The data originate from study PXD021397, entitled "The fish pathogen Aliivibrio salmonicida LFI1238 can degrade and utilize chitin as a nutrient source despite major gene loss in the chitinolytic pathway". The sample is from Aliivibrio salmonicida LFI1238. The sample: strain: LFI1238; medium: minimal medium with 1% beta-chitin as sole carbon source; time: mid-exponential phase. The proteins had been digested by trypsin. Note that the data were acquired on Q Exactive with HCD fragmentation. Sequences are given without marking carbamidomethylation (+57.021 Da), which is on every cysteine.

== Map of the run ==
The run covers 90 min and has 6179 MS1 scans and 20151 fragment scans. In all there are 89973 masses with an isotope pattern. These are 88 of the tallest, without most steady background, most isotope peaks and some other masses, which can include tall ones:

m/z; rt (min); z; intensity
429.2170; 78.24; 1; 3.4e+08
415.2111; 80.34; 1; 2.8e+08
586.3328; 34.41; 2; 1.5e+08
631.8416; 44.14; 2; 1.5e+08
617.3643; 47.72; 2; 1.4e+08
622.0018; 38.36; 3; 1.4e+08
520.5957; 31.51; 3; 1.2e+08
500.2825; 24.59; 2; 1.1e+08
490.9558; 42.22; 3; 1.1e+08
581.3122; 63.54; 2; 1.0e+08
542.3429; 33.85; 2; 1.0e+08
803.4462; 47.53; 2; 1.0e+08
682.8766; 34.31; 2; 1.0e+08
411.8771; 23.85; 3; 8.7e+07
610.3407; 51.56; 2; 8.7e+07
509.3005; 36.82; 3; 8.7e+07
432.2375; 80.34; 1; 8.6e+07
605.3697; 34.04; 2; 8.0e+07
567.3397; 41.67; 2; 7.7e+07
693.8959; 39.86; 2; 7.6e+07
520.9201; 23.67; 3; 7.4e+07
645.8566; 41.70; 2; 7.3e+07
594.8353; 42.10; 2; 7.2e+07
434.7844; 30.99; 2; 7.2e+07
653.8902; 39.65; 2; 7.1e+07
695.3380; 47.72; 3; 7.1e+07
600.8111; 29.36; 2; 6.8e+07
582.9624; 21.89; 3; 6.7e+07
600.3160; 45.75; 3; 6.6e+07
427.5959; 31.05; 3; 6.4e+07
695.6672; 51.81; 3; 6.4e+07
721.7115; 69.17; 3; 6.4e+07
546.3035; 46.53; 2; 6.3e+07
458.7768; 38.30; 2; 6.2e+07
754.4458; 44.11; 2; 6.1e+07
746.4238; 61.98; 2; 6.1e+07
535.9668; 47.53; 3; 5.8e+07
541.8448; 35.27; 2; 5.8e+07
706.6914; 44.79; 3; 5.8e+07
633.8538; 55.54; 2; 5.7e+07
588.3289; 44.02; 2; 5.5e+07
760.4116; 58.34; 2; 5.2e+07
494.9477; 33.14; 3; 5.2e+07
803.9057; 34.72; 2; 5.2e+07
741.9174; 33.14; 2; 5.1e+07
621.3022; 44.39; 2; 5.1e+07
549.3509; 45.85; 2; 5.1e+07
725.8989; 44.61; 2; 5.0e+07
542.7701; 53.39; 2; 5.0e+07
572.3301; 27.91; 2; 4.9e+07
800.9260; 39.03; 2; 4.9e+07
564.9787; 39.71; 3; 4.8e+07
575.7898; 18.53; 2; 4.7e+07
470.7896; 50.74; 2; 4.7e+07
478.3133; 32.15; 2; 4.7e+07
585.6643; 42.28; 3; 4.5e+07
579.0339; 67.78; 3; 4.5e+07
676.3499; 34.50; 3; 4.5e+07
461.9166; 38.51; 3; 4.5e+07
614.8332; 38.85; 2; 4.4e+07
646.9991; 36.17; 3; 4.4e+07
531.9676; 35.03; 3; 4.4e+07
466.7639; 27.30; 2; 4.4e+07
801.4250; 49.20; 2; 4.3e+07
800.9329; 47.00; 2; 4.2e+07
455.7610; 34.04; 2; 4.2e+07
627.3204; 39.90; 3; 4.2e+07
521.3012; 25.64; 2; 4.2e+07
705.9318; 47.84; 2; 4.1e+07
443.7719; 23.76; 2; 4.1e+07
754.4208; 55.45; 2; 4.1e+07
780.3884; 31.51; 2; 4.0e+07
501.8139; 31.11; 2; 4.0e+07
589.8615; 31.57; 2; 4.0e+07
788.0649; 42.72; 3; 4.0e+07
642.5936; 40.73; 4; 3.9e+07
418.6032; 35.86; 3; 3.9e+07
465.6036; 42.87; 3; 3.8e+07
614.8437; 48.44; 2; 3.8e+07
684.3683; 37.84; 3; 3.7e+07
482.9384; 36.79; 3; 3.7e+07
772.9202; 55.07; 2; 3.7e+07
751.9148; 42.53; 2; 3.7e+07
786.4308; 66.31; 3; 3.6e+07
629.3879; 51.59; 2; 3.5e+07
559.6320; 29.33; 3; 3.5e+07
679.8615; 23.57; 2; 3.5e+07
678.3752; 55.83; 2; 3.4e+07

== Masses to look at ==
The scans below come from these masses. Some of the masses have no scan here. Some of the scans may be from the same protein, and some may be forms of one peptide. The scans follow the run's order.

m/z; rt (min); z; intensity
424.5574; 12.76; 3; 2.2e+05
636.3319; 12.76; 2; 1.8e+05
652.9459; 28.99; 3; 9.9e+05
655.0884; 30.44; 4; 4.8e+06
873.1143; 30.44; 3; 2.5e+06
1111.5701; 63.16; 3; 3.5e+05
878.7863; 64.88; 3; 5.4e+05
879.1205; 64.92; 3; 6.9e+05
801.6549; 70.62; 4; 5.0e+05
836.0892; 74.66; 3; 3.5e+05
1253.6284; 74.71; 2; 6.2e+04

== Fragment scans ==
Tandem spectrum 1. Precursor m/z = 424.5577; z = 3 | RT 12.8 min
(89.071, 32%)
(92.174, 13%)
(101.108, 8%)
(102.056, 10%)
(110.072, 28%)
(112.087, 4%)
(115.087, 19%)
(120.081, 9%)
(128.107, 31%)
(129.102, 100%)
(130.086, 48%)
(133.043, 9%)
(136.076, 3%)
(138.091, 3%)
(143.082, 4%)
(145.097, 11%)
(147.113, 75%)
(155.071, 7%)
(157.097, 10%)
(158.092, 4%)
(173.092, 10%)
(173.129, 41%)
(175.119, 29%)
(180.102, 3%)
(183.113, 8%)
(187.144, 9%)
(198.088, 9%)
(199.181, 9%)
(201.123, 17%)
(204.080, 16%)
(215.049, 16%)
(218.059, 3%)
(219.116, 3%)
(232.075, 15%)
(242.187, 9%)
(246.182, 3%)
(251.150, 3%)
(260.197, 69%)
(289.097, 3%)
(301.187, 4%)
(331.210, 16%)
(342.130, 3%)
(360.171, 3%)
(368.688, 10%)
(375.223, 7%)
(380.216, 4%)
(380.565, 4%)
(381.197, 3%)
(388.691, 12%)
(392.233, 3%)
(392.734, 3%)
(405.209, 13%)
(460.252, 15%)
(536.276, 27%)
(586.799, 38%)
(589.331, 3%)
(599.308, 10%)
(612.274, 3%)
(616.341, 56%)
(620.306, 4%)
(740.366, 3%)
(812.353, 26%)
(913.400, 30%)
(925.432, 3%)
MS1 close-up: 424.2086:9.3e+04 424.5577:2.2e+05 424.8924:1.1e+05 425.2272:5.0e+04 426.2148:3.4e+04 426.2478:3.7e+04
Putative IDs:
- VTAERNPEDLK (confidence 0.99)
Fragment ions: 101.108 imm(K); 102.056 imm(E); 112.087 imm(R-NH3); 129.102 y1-H2O+; 130.086 y1-NH3+; 147.113 y1+; 173.129 a2+; 183.113 b2-H2O+; 201.123 b2+; 242.187 y2-H2O+; 260.197 y2+; 342.130 int(PED); 375.223 y3+; 536.276 y9++; 586.799 y10++

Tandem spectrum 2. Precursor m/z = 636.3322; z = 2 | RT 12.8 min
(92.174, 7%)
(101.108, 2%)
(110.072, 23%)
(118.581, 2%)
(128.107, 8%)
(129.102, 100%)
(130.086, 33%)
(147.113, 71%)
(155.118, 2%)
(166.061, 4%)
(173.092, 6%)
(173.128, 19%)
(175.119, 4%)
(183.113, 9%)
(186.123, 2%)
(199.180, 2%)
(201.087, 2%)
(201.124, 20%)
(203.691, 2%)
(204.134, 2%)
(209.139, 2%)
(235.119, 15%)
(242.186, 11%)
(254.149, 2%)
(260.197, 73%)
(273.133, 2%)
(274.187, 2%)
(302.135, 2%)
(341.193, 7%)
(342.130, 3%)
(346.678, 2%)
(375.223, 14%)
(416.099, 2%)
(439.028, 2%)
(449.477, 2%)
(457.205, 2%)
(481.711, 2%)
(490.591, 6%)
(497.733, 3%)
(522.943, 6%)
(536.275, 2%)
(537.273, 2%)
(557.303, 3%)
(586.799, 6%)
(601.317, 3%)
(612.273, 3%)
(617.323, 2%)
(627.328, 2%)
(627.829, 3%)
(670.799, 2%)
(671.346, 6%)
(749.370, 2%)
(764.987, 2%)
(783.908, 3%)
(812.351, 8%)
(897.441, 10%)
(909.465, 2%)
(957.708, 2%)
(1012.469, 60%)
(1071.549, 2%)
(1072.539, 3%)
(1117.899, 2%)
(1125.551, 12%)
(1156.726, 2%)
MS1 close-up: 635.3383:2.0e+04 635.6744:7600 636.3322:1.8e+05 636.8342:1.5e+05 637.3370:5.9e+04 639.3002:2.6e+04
Same neutral mass as scan 1, at another charge and at about the same time. Recurring here: that scan's b2+, y1+, y2+, y3+, y9++ and y10++.
Putative IDs:
- VTAERNPEDLK (confidence 0.99)
Fragment ions: 101.108 imm(K); 129.102 y1-H2O+; 130.086 y1-NH3+; 147.113 y1+; 173.092 int(TA); 173.128 a2+; 183.113 b2-H2O+; 201.087 int(AE); 201.124 b2+; 242.186 y2-H2O+; 254.149 b3-H2O+; 260.197 y2+; 302.135 int(TAE); 342.130 int(PED); 375.223 y3+; 497.733 b9-H2O++; 536.275 y9++; 557.303 b5+; 586.799 y10++; 601.317 y5+; 627.328 prec-H2O++; 671.346 b6+; 897.441 b8+; 1012.469 b9+; 1071.549 y9+; 1125.551 b10+

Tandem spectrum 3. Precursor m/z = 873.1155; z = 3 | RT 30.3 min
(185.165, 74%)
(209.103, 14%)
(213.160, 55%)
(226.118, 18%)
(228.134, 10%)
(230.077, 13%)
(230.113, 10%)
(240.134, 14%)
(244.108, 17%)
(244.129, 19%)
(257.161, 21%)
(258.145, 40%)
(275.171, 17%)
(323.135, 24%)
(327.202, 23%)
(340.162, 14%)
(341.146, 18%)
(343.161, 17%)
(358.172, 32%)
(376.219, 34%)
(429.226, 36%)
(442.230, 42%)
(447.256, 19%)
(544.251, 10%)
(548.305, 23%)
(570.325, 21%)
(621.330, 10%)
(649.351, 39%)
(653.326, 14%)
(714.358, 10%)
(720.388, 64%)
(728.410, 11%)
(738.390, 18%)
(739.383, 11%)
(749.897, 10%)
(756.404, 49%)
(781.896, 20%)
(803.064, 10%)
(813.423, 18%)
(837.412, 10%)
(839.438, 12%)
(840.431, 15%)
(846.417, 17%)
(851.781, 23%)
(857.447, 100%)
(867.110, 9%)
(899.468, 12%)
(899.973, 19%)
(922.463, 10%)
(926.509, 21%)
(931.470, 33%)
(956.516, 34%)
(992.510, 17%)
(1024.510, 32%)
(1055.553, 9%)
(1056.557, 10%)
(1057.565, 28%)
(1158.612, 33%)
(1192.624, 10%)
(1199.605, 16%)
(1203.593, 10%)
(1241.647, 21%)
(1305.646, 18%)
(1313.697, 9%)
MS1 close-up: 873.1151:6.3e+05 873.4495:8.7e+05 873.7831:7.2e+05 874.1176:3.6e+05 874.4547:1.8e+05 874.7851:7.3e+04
Putative IDs:
- VLNDKWGIESGLM[+15.9949]TTVHATTATQK (confidence 0.99)
Fragment ions: 185.165 a2+; 209.103 int(HA); 213.160 b2+; 228.134 int(LN); 230.077 int(ND); 230.113 int(TQ); 244.108 int(WG); 244.129 int(DK); 257.161 y2-H2O+; 258.145 y2-NH3+; 275.171 y2+; 327.202 b3+; 343.161 int(LND); 358.172 int(NDK); 376.219 y3+; 429.226 y8++; 442.230 b4+; 447.256 y4+; 544.251 int(NDKW); 548.305 y5+; 570.325 b5+; 621.330 y12-CH4SO++; 649.351 y6+; 653.326 y12++; 720.388 y7+; 728.410 a6+; 739.383 b6-NH3+; 749.897 y15-CH4SO++; 756.404 b6+; 781.896 y15++; 813.423 b7+; 837.412 y16-H2O++; 839.438 y8-H2O+; 846.417 y16++; 851.781 prec-CH4SO+++; 857.447 y8+; 867.110 prec-H2O+++; 899.468 y18-CH4SO++; 899.973 y18-CH4SO++ isotope; 922.463 y18-H2O++; 926.509 b8+; 931.470 y18++; 956.516 y9+; 992.510 y19-CH4SO++; 1024.510 y19++; 1055.553 b9+; 1056.557 b9+ isotope; 1057.565 y10+; 1158.612 y11+; 1199.605 b11+; 1241.647 y12-CH4SO+; 1305.646 y12+

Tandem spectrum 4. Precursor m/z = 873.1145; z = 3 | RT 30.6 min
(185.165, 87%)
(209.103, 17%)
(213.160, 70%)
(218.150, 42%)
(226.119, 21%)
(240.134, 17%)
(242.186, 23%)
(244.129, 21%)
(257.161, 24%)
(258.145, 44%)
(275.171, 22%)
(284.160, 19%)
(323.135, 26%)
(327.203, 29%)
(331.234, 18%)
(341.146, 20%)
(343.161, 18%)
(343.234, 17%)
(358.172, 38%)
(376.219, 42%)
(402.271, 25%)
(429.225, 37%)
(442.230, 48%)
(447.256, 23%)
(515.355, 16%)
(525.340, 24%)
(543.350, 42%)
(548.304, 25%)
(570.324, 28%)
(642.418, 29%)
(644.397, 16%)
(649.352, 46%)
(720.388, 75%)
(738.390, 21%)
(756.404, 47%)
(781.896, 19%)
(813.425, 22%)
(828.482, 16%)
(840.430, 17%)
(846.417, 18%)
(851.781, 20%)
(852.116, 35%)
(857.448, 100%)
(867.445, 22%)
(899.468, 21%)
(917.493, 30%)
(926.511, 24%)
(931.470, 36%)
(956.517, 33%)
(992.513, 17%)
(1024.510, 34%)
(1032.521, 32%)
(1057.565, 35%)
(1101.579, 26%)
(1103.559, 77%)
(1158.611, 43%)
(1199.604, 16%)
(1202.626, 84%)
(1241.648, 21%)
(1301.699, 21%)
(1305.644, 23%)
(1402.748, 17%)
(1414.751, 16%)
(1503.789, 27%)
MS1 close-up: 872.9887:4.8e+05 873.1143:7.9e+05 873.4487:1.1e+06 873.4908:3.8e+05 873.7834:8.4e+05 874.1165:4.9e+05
The same precursor as scan 3 and at about the same time. The peaks in common include scan 3's y9+, y10+, y11+, y12+, y15++, y16++, y18++ and y19++.
Putative IDs:
- VLNDKWGIESGLM[+15.9949]TTVHATTATQK (confidence 0.99)
Fragment ions: 185.165 a2+; 209.103 int(HA); 213.160 b2+; 244.129 int(DK); 257.161 y2-H2O+; 258.145 y2-NH3+; 275.171 y2+; 327.203 b3+; 343.161 int(LND); 358.172 int(NDK); 376.219 y3+; 429.225 y8++; 442.230 b4+; 447.256 y4+; 548.304 y5+; 570.324 b5+; 649.352 y6+; 720.388 y7+; 756.404 b6+; 781.896 y15++; 813.425 b7+; 846.417 y16++; 851.781 prec-CH4SO+++; 852.116 prec-CH4SO+++ isotope; 857.448 y8+; 867.445 prec-NH3+++; 899.468 y18-CH4SO++; 926.511 b8+; 931.470 y18++; 956.517 y9+; 992.513 y19-CH4SO++; 1024.510 y19++; 1057.565 y10+; 1158.611 y11+; 1199.604 b11+; 1241.648 y12-CH4SO+; 1305.644 y12+

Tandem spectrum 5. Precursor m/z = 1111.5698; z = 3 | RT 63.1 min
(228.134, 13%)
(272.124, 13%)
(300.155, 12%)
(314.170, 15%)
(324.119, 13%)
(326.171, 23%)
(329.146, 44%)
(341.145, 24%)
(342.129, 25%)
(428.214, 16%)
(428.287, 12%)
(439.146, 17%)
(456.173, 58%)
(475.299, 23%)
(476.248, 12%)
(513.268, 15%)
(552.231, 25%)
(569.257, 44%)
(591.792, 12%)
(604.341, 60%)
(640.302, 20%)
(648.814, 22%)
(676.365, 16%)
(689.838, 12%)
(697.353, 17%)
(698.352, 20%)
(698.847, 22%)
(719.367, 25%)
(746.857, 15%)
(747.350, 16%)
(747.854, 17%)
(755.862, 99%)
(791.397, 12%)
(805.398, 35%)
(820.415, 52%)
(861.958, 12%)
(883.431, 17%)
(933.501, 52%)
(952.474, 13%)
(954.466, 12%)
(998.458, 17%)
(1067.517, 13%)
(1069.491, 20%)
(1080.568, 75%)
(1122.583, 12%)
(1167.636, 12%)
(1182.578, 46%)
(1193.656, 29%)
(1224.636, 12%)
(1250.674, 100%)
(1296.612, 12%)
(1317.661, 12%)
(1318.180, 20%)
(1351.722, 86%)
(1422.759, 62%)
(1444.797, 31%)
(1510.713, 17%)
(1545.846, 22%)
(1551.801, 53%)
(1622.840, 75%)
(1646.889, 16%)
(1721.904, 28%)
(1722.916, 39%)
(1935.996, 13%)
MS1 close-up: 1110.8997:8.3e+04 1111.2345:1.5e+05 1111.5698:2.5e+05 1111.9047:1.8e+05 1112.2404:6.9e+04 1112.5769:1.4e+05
Putative IDs:
- NPEDLKWDAINVDVVAEATGLFLTDETARK as its M+2 isotope (confidence 0.99)
Fragment ions: 228.134 int(IN); 272.124 int(AEA); 300.155 int(DAI); 314.170 int(VDV); 324.119 b3-NH3+; 329.146 int(NVD); 341.145 b3+; 342.129 int(PED); 428.214 int(NVDV); 439.146 b4-NH3+; 456.173 b4+; 475.299 y4+; 552.231 b5-NH3+; 569.257 b5+; 591.792 b10++; 604.341 y5+; 640.302 b11-NH3++; 648.814 b11++; 676.365 y12++; 689.838 b12-NH3++; 697.353 b6+; 698.352 b12++; 698.847 b12++ isotope; 719.367 y6+; 746.857 b13-H2O++; 747.350 b13-NH3++; 747.854 b13-NH3++ isotope; 755.862 b13++; 805.398 b14++; 820.415 y7+; 883.431 b7+; 933.501 y8+; 998.458 b8+; 1069.491 b9+; 1080.568 y9+; 1182.578 b10+; 1193.656 y10+; 1224.636 y23++; 1250.674 y11+; 1296.612 b11+; 1351.722 y12+; 1422.759 y13+; 1510.713 b13+; 1551.801 y14+; 1622.840 y15+; 1721.904 y16+; 1722.916 y16+ isotope; 1935.996 y18+

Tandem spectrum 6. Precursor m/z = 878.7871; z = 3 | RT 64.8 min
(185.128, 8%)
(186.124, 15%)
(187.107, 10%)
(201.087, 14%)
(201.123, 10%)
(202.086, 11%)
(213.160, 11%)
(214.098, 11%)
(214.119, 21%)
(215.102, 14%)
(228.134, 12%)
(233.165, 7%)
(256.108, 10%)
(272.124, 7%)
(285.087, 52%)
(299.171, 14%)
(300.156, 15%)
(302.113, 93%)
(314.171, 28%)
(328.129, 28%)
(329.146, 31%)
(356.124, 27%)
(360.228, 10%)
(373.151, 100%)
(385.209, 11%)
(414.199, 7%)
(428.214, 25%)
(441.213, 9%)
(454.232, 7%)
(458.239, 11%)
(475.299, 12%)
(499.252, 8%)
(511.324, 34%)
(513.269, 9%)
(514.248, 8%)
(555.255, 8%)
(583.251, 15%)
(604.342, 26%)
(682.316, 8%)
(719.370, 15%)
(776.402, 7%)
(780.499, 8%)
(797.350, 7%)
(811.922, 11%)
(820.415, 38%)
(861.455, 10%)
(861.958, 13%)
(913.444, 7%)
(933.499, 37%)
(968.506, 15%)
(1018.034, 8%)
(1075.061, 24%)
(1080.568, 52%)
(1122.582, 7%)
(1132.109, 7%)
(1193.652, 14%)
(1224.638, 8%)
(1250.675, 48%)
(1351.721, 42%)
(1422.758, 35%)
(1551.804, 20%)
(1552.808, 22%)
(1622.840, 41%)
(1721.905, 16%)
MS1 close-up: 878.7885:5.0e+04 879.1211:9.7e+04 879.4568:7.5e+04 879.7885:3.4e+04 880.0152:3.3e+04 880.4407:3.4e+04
Putative IDs:
- WDAINVDVVAEATGLFLTDETARK (confidence 0.99)
Fragment ions: 185.128 int(AI); 186.124 int(NV-CO); 187.107 int(VD-CO); 201.087 int(AE); 214.119 int(NV); 215.102 int(VD); 228.134 int(IN); 272.124 int(AEA); 299.171 int(AIN); 300.156 int(DAI); 302.113 b2+; 314.171 int(VDV); 329.146 int(NVD); 373.151 b3+; 385.209 int(DVVA); 414.199 int(DAIN); 428.214 int(NVDV); 458.239 int(ETAR); 475.299 y4+; 583.251 b5-NH3+; 604.342 y5+; 682.316 b6-NH3+; 719.370 y6+; 776.402 y14++; 797.350 b7-NH3+; 811.922 y15++; 820.415 y7+; 861.455 y16++; 861.958 y16++ isotope; 913.444 b8+; 933.499 y8+; 968.506 y18++; 1018.034 y19++; 1075.061 y20++; 1080.568 y9+; 1193.652 y10+; 1224.638 y23++; 1250.675 y11+; 1351.721 y12+; 1422.758 y13+; 1551.804 y14+; 1552.808 y14+ isotope; 1622.840 y15+; 1721.905 y16+

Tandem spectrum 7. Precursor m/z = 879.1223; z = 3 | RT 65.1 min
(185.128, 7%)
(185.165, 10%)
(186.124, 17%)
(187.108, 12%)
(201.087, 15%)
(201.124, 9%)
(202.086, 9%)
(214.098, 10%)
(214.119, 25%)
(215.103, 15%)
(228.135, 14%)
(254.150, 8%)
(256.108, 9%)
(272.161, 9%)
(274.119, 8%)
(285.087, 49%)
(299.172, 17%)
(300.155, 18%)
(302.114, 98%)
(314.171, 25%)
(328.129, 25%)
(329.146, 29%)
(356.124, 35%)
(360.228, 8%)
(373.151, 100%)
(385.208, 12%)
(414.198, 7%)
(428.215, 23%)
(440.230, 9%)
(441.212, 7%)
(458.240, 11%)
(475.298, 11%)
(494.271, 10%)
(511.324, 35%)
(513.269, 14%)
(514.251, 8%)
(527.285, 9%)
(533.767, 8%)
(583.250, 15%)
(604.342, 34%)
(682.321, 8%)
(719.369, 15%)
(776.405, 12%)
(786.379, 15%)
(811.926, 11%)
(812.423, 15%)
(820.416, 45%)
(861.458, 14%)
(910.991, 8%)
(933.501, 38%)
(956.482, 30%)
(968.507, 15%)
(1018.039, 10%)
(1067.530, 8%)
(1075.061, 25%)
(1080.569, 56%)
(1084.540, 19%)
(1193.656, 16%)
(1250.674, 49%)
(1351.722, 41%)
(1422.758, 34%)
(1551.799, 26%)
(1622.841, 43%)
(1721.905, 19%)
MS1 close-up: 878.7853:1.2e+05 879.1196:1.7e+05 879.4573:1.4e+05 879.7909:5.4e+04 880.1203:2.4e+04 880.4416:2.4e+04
Putative IDs:
- WDAINVDVVAEATGLFLTDETARK as its M+1 isotope (confidence 0.99)
Fragment ions: 185.128 int(AI); 186.124 int(NV-CO); 187.108 int(VD-CO); 201.087 int(AE); 214.119 int(NV); 215.103 int(VD); 228.135 int(IN); 254.150 int(TGL-H2O); 272.161 int(TGL); 274.119 a2+; 299.172 int(AIN); 300.155 int(DAI); 302.114 b2+; 314.171 int(VDV); 329.146 int(NVD); 373.151 b3+; 385.208 int(DVVA); 414.198 int(DAIN); 428.215 int(NVDV); 475.298 y4+; 583.250 b5-NH3+; 604.342 y5+; 682.321 b6-NH3+; 719.369 y6+; 776.405 y14++; 811.926 y15++; 812.423 y15++ isotope; 820.416 y7+; 861.458 y16++; 910.991 y17++; 933.501 y8+; 968.507 y18++; 1018.039 y19++; 1075.061 y20++; 1080.569 y9+; 1193.656 y10+; 1250.674 y11+; 1351.722 y12+; 1422.758 y13+; 1551.799 y14+; 1622.841 y15+; 1721.905 y16+

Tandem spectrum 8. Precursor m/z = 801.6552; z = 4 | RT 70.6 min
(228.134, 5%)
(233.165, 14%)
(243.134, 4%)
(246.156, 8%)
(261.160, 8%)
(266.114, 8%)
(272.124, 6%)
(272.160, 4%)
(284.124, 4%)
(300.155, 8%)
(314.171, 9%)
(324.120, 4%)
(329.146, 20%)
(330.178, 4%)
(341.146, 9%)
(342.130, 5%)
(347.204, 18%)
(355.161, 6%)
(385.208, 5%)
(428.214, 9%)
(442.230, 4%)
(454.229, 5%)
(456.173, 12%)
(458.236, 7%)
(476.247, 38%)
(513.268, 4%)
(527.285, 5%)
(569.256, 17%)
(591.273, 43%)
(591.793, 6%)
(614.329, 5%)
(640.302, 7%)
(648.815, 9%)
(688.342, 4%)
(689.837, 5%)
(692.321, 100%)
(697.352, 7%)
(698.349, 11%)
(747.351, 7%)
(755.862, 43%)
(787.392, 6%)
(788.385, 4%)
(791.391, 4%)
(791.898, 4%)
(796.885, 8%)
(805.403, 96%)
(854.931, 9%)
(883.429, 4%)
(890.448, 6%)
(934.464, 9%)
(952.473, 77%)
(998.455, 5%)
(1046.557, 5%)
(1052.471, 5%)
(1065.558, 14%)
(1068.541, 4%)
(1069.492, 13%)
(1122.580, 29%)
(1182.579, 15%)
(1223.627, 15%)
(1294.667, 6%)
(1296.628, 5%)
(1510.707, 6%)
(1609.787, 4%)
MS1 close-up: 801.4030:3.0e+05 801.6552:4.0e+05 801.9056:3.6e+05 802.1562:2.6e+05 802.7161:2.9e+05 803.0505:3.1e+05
Putative IDs:
- NPEDLKWDAINVDVVAEATGLFLTDETAR as its M+1 isotope (confidence 0.99)
Fragment ions: 228.134 int(IN); 233.165 int(LF-CO); 246.156 y2+; 261.160 int(LF); 272.124 int(AEA); 272.160 int(TGL); 300.155 int(DAI); 314.171 int(VDV); 324.120 b3-NH3+; 329.146 int(NVD); 330.178 y3-NH3+; 341.146 b3+; 342.130 int(PED); 347.204 y3+; 385.208 int(DVVA); 428.214 int(NVDV); 442.230 int(INVD); 456.173 b4+; 458.236 y4-H2O+; 476.247 y4+; 569.256 b5+; 591.273 y5+; 591.793 b10++; 640.302 b11-NH3++; 648.815 b11++; 689.837 b12-NH3++; 692.321 y6+; 697.352 b6+; 698.349 b12++; 747.351 b13-NH3++; 755.862 b13++; 787.392 y7-H2O+; 788.385 y7-NH3+; 805.403 y7+; 854.931 b15++; 883.429 b7+; 890.448 b16++; 934.464 y8-H2O+; 952.473 y8+; 998.455 b8+; 1052.471 b9-NH3+; 1065.558 y9+; 1069.492 b9+; 1122.580 y10+; 1182.579 b10+; 1223.627 y11+; 1294.667 y12+; 1296.628 b11+; 1510.707 b13+; 1609.787 b14+

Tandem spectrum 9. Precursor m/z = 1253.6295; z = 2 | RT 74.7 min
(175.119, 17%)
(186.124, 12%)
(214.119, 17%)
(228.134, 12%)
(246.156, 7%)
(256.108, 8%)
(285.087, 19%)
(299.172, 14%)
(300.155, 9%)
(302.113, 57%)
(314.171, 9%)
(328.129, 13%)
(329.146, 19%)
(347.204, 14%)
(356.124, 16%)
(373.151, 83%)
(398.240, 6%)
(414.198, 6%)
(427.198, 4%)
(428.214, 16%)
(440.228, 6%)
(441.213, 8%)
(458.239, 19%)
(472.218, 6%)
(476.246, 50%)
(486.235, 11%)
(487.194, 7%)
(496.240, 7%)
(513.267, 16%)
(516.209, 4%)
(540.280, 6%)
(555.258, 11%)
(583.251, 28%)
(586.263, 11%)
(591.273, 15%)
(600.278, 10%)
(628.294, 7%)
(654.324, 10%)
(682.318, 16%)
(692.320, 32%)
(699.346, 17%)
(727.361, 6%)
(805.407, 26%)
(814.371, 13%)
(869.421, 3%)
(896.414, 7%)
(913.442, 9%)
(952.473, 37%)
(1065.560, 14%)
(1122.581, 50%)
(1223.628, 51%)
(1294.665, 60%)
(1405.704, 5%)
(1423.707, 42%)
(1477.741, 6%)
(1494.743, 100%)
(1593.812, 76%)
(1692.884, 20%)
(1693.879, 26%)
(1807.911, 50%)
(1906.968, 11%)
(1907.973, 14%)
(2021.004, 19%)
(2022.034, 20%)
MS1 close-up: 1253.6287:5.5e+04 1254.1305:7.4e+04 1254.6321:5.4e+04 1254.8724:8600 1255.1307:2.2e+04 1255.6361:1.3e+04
Relative to scan 6, this peptide measures about 128.10 Da lighter. The peaks in common include that scan's b2+, b3+ and b8+. Moved by the same mass: scan 6's y4+ to 347.204 (y3+ here), y5+ to 476.246 (y4+ here), y6+ to 591.273 (y5+ here), y7+ to 692.320 (y6+ here), y8+ to 805.407 (y7+ here).
Putative IDs:
- WDAINVDVVAEATGLFLTDETAR (confidence 0.99)
Fragment ions: 175.119 y1+; 186.124 int(NV-CO); 214.119 int(NV); 228.134 int(IN); 246.156 y2+; 299.172 int(AIN); 300.155 int(DAI); 302.113 b2+; 314.171 int(VDV); 329.146 int(NVD); 347.204 y3+; 373.151 b3+; 398.240 int(AINV); 414.198 int(DAIN); 428.214 int(NVDV); 458.239 y4-H2O+; 476.246 y4+; 486.235 b4+; 583.251 b5-NH3+; 591.273 y5+; 600.278 b5+; 682.318 b6-NH3+; 692.320 y6+; 699.346 b6+; 805.407 y7+; 814.371 b7+; 896.414 b8-NH3+; 913.442 b8+; 952.473 y8+; 1065.560 y9+; 1122.581 y10+; 1223.628 y11+; 1294.665 y12+; 1405.704 y13-H2O+; 1423.707 y13+; 1494.743 y14+; 1593.812 y15+; 1692.884 y16+; 1693.879 y16+ isotope; 1807.911 y17+; 1906.968 y18+; 1907.973 y18+ isotope; 2021.004 y19+

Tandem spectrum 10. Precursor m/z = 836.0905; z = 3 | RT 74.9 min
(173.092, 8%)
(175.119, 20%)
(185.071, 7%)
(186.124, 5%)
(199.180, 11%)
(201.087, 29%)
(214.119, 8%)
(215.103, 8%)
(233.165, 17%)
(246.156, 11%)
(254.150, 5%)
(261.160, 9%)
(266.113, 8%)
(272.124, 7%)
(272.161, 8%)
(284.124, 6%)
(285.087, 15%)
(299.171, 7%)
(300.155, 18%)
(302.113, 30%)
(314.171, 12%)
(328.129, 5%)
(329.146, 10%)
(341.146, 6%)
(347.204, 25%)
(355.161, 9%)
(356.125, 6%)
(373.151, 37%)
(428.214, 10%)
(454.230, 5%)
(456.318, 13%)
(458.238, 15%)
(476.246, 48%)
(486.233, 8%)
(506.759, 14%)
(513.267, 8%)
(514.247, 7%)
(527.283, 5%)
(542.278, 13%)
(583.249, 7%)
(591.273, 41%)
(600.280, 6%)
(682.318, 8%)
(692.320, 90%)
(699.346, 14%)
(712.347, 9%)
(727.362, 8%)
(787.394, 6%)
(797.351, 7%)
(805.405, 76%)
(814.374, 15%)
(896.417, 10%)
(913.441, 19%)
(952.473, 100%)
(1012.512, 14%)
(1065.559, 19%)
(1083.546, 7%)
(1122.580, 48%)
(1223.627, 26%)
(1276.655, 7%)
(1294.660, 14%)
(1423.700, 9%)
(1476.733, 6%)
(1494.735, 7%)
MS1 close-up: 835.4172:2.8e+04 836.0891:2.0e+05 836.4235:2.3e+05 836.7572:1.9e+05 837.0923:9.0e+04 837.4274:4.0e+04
The same neutral mass as scan 9, in a different charge state and at about the same time. Shared peaks include scan 9's y7+, y8+, y9+, y10+, y11+, y12+, y13+ and y14+.
Putative IDs:
- WDAINVDVVAEATGLFLTDETAR (confidence 0.99)
Fragment ions: 173.092 int(AT); 175.119 y1+; 186.124 int(NV-CO); 201.087 int(AE); 214.119 int(NV); 215.103 int(VD); 233.165 int(LF-CO); 246.156 y2+; 254.150 int(TGL-H2O); 261.160 int(LF); 272.124 int(AEA); 272.161 int(TGL); 299.171 int(AIN); 300.155 int(DAI); 302.113 b2+; 314.171 int(VDV); 329.146 int(NVD); 347.204 y3+; 373.151 b3+; 428.214 int(NVDV); 458.238 y4-H2O+; 476.246 y4+; 486.233 b4+; 583.249 b5-NH3+; 591.273 y5+; 600.280 b5+; 682.318 b6-NH3+; 692.320 y6+; 699.346 b6+; 787.394 y7-H2O+; 797.351 b7-NH3+; 805.405 y7+; 814.374 b7+; 896.417 b8-NH3+; 913.441 b8+; 952.473 y8+; 1012.512 b9+; 1065.559 y9+; 1083.546 b10+; 1122.580 y10+; 1223.627 y11+; 1276.655 y12-H2O+; 1294.660 y12+; 1423.700 y13+; 1476.733 y14-H2O+; 1494.735 y14+

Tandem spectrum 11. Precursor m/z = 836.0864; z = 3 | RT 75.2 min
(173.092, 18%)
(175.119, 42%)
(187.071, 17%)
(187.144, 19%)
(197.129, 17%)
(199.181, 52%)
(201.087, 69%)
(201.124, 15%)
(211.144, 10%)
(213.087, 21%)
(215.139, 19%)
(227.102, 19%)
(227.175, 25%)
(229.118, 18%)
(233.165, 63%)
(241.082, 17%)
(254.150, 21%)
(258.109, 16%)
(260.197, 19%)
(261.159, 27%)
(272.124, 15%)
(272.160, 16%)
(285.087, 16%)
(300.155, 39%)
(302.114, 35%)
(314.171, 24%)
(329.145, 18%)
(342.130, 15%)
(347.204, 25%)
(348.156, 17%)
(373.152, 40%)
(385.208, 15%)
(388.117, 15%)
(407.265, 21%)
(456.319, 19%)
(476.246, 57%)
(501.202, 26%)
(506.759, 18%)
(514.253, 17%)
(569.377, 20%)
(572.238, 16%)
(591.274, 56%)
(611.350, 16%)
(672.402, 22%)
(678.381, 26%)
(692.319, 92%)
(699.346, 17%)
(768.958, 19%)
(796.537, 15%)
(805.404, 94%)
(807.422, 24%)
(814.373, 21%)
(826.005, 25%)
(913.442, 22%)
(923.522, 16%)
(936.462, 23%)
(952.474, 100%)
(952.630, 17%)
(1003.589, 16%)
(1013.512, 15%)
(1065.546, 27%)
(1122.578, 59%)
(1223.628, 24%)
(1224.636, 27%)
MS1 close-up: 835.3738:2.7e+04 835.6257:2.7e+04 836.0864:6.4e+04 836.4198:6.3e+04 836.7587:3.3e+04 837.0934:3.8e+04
Same neutral mass as scan 9, in a different charge state. The peaks in common include scan 9's y3+, y4+, y5+, y6+, y7+, y8+, y10+ and y11+.
Putative IDs:
- WDAINVDVVAEATGLFLTDETAR (confidence 0.99)
Fragment ions: 175.119 y1+; 254.150 int(TGL-H2O); 272.124 int(AEA); 272.160 int(TGL); 300.155 int(DAI); 302.114 b2+; 314.171 int(VDV); 329.145 int(NVD); 347.204 y3+; 373.152 b3+; 385.208 int(DVVA); 476.246 y4+; 591.274 y5+; 692.319 y6+; 699.346 b6+; 805.404 y7+; 814.373 b7+; 913.442 b8+; 952.474 y8+; 1122.578 y10+; 1223.628 y11+; 1224.636 y11+ isotope

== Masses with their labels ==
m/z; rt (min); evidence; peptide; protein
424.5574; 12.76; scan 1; VTAERNPEDLK; gap
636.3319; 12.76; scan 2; VTAERNPEDLK; gap
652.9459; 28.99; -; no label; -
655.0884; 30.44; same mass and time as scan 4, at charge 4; VLNDKWGIESGLM[+15.9949]TTVHATTATQK; gap
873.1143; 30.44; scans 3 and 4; VLNDKWGIESGLM[+15.9949]TTVHATTATQK; gap
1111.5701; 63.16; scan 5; NPEDLKWDAINVDVVAEATGLFLTDETARK as its M+2 isotope; gap
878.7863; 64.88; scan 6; WDAINVDVVAEATGLFLTDETARK; gap
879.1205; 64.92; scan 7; WDAINVDVVAEATGLFLTDETARK as its M+1 isotope; gap
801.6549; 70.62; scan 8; NPEDLKWDAINVDVVAEATGLFLTDETAR as its M+1 isotope; gap
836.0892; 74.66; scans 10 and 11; WDAINVDVVAEATGLFLTDETAR; gap
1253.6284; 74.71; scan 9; WDAINVDVVAEATGLFLTDETAR; gap

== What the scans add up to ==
- Scans 1, 2, 3, 4, 5, 6, 7, 8, 9, 10 and 11: 6 peptides of Glyceraldehyde-3-phosphate dehydrogenase (gap, B6ENP0). These scans cover residues 74-108 and 160-183 of its 330 residues.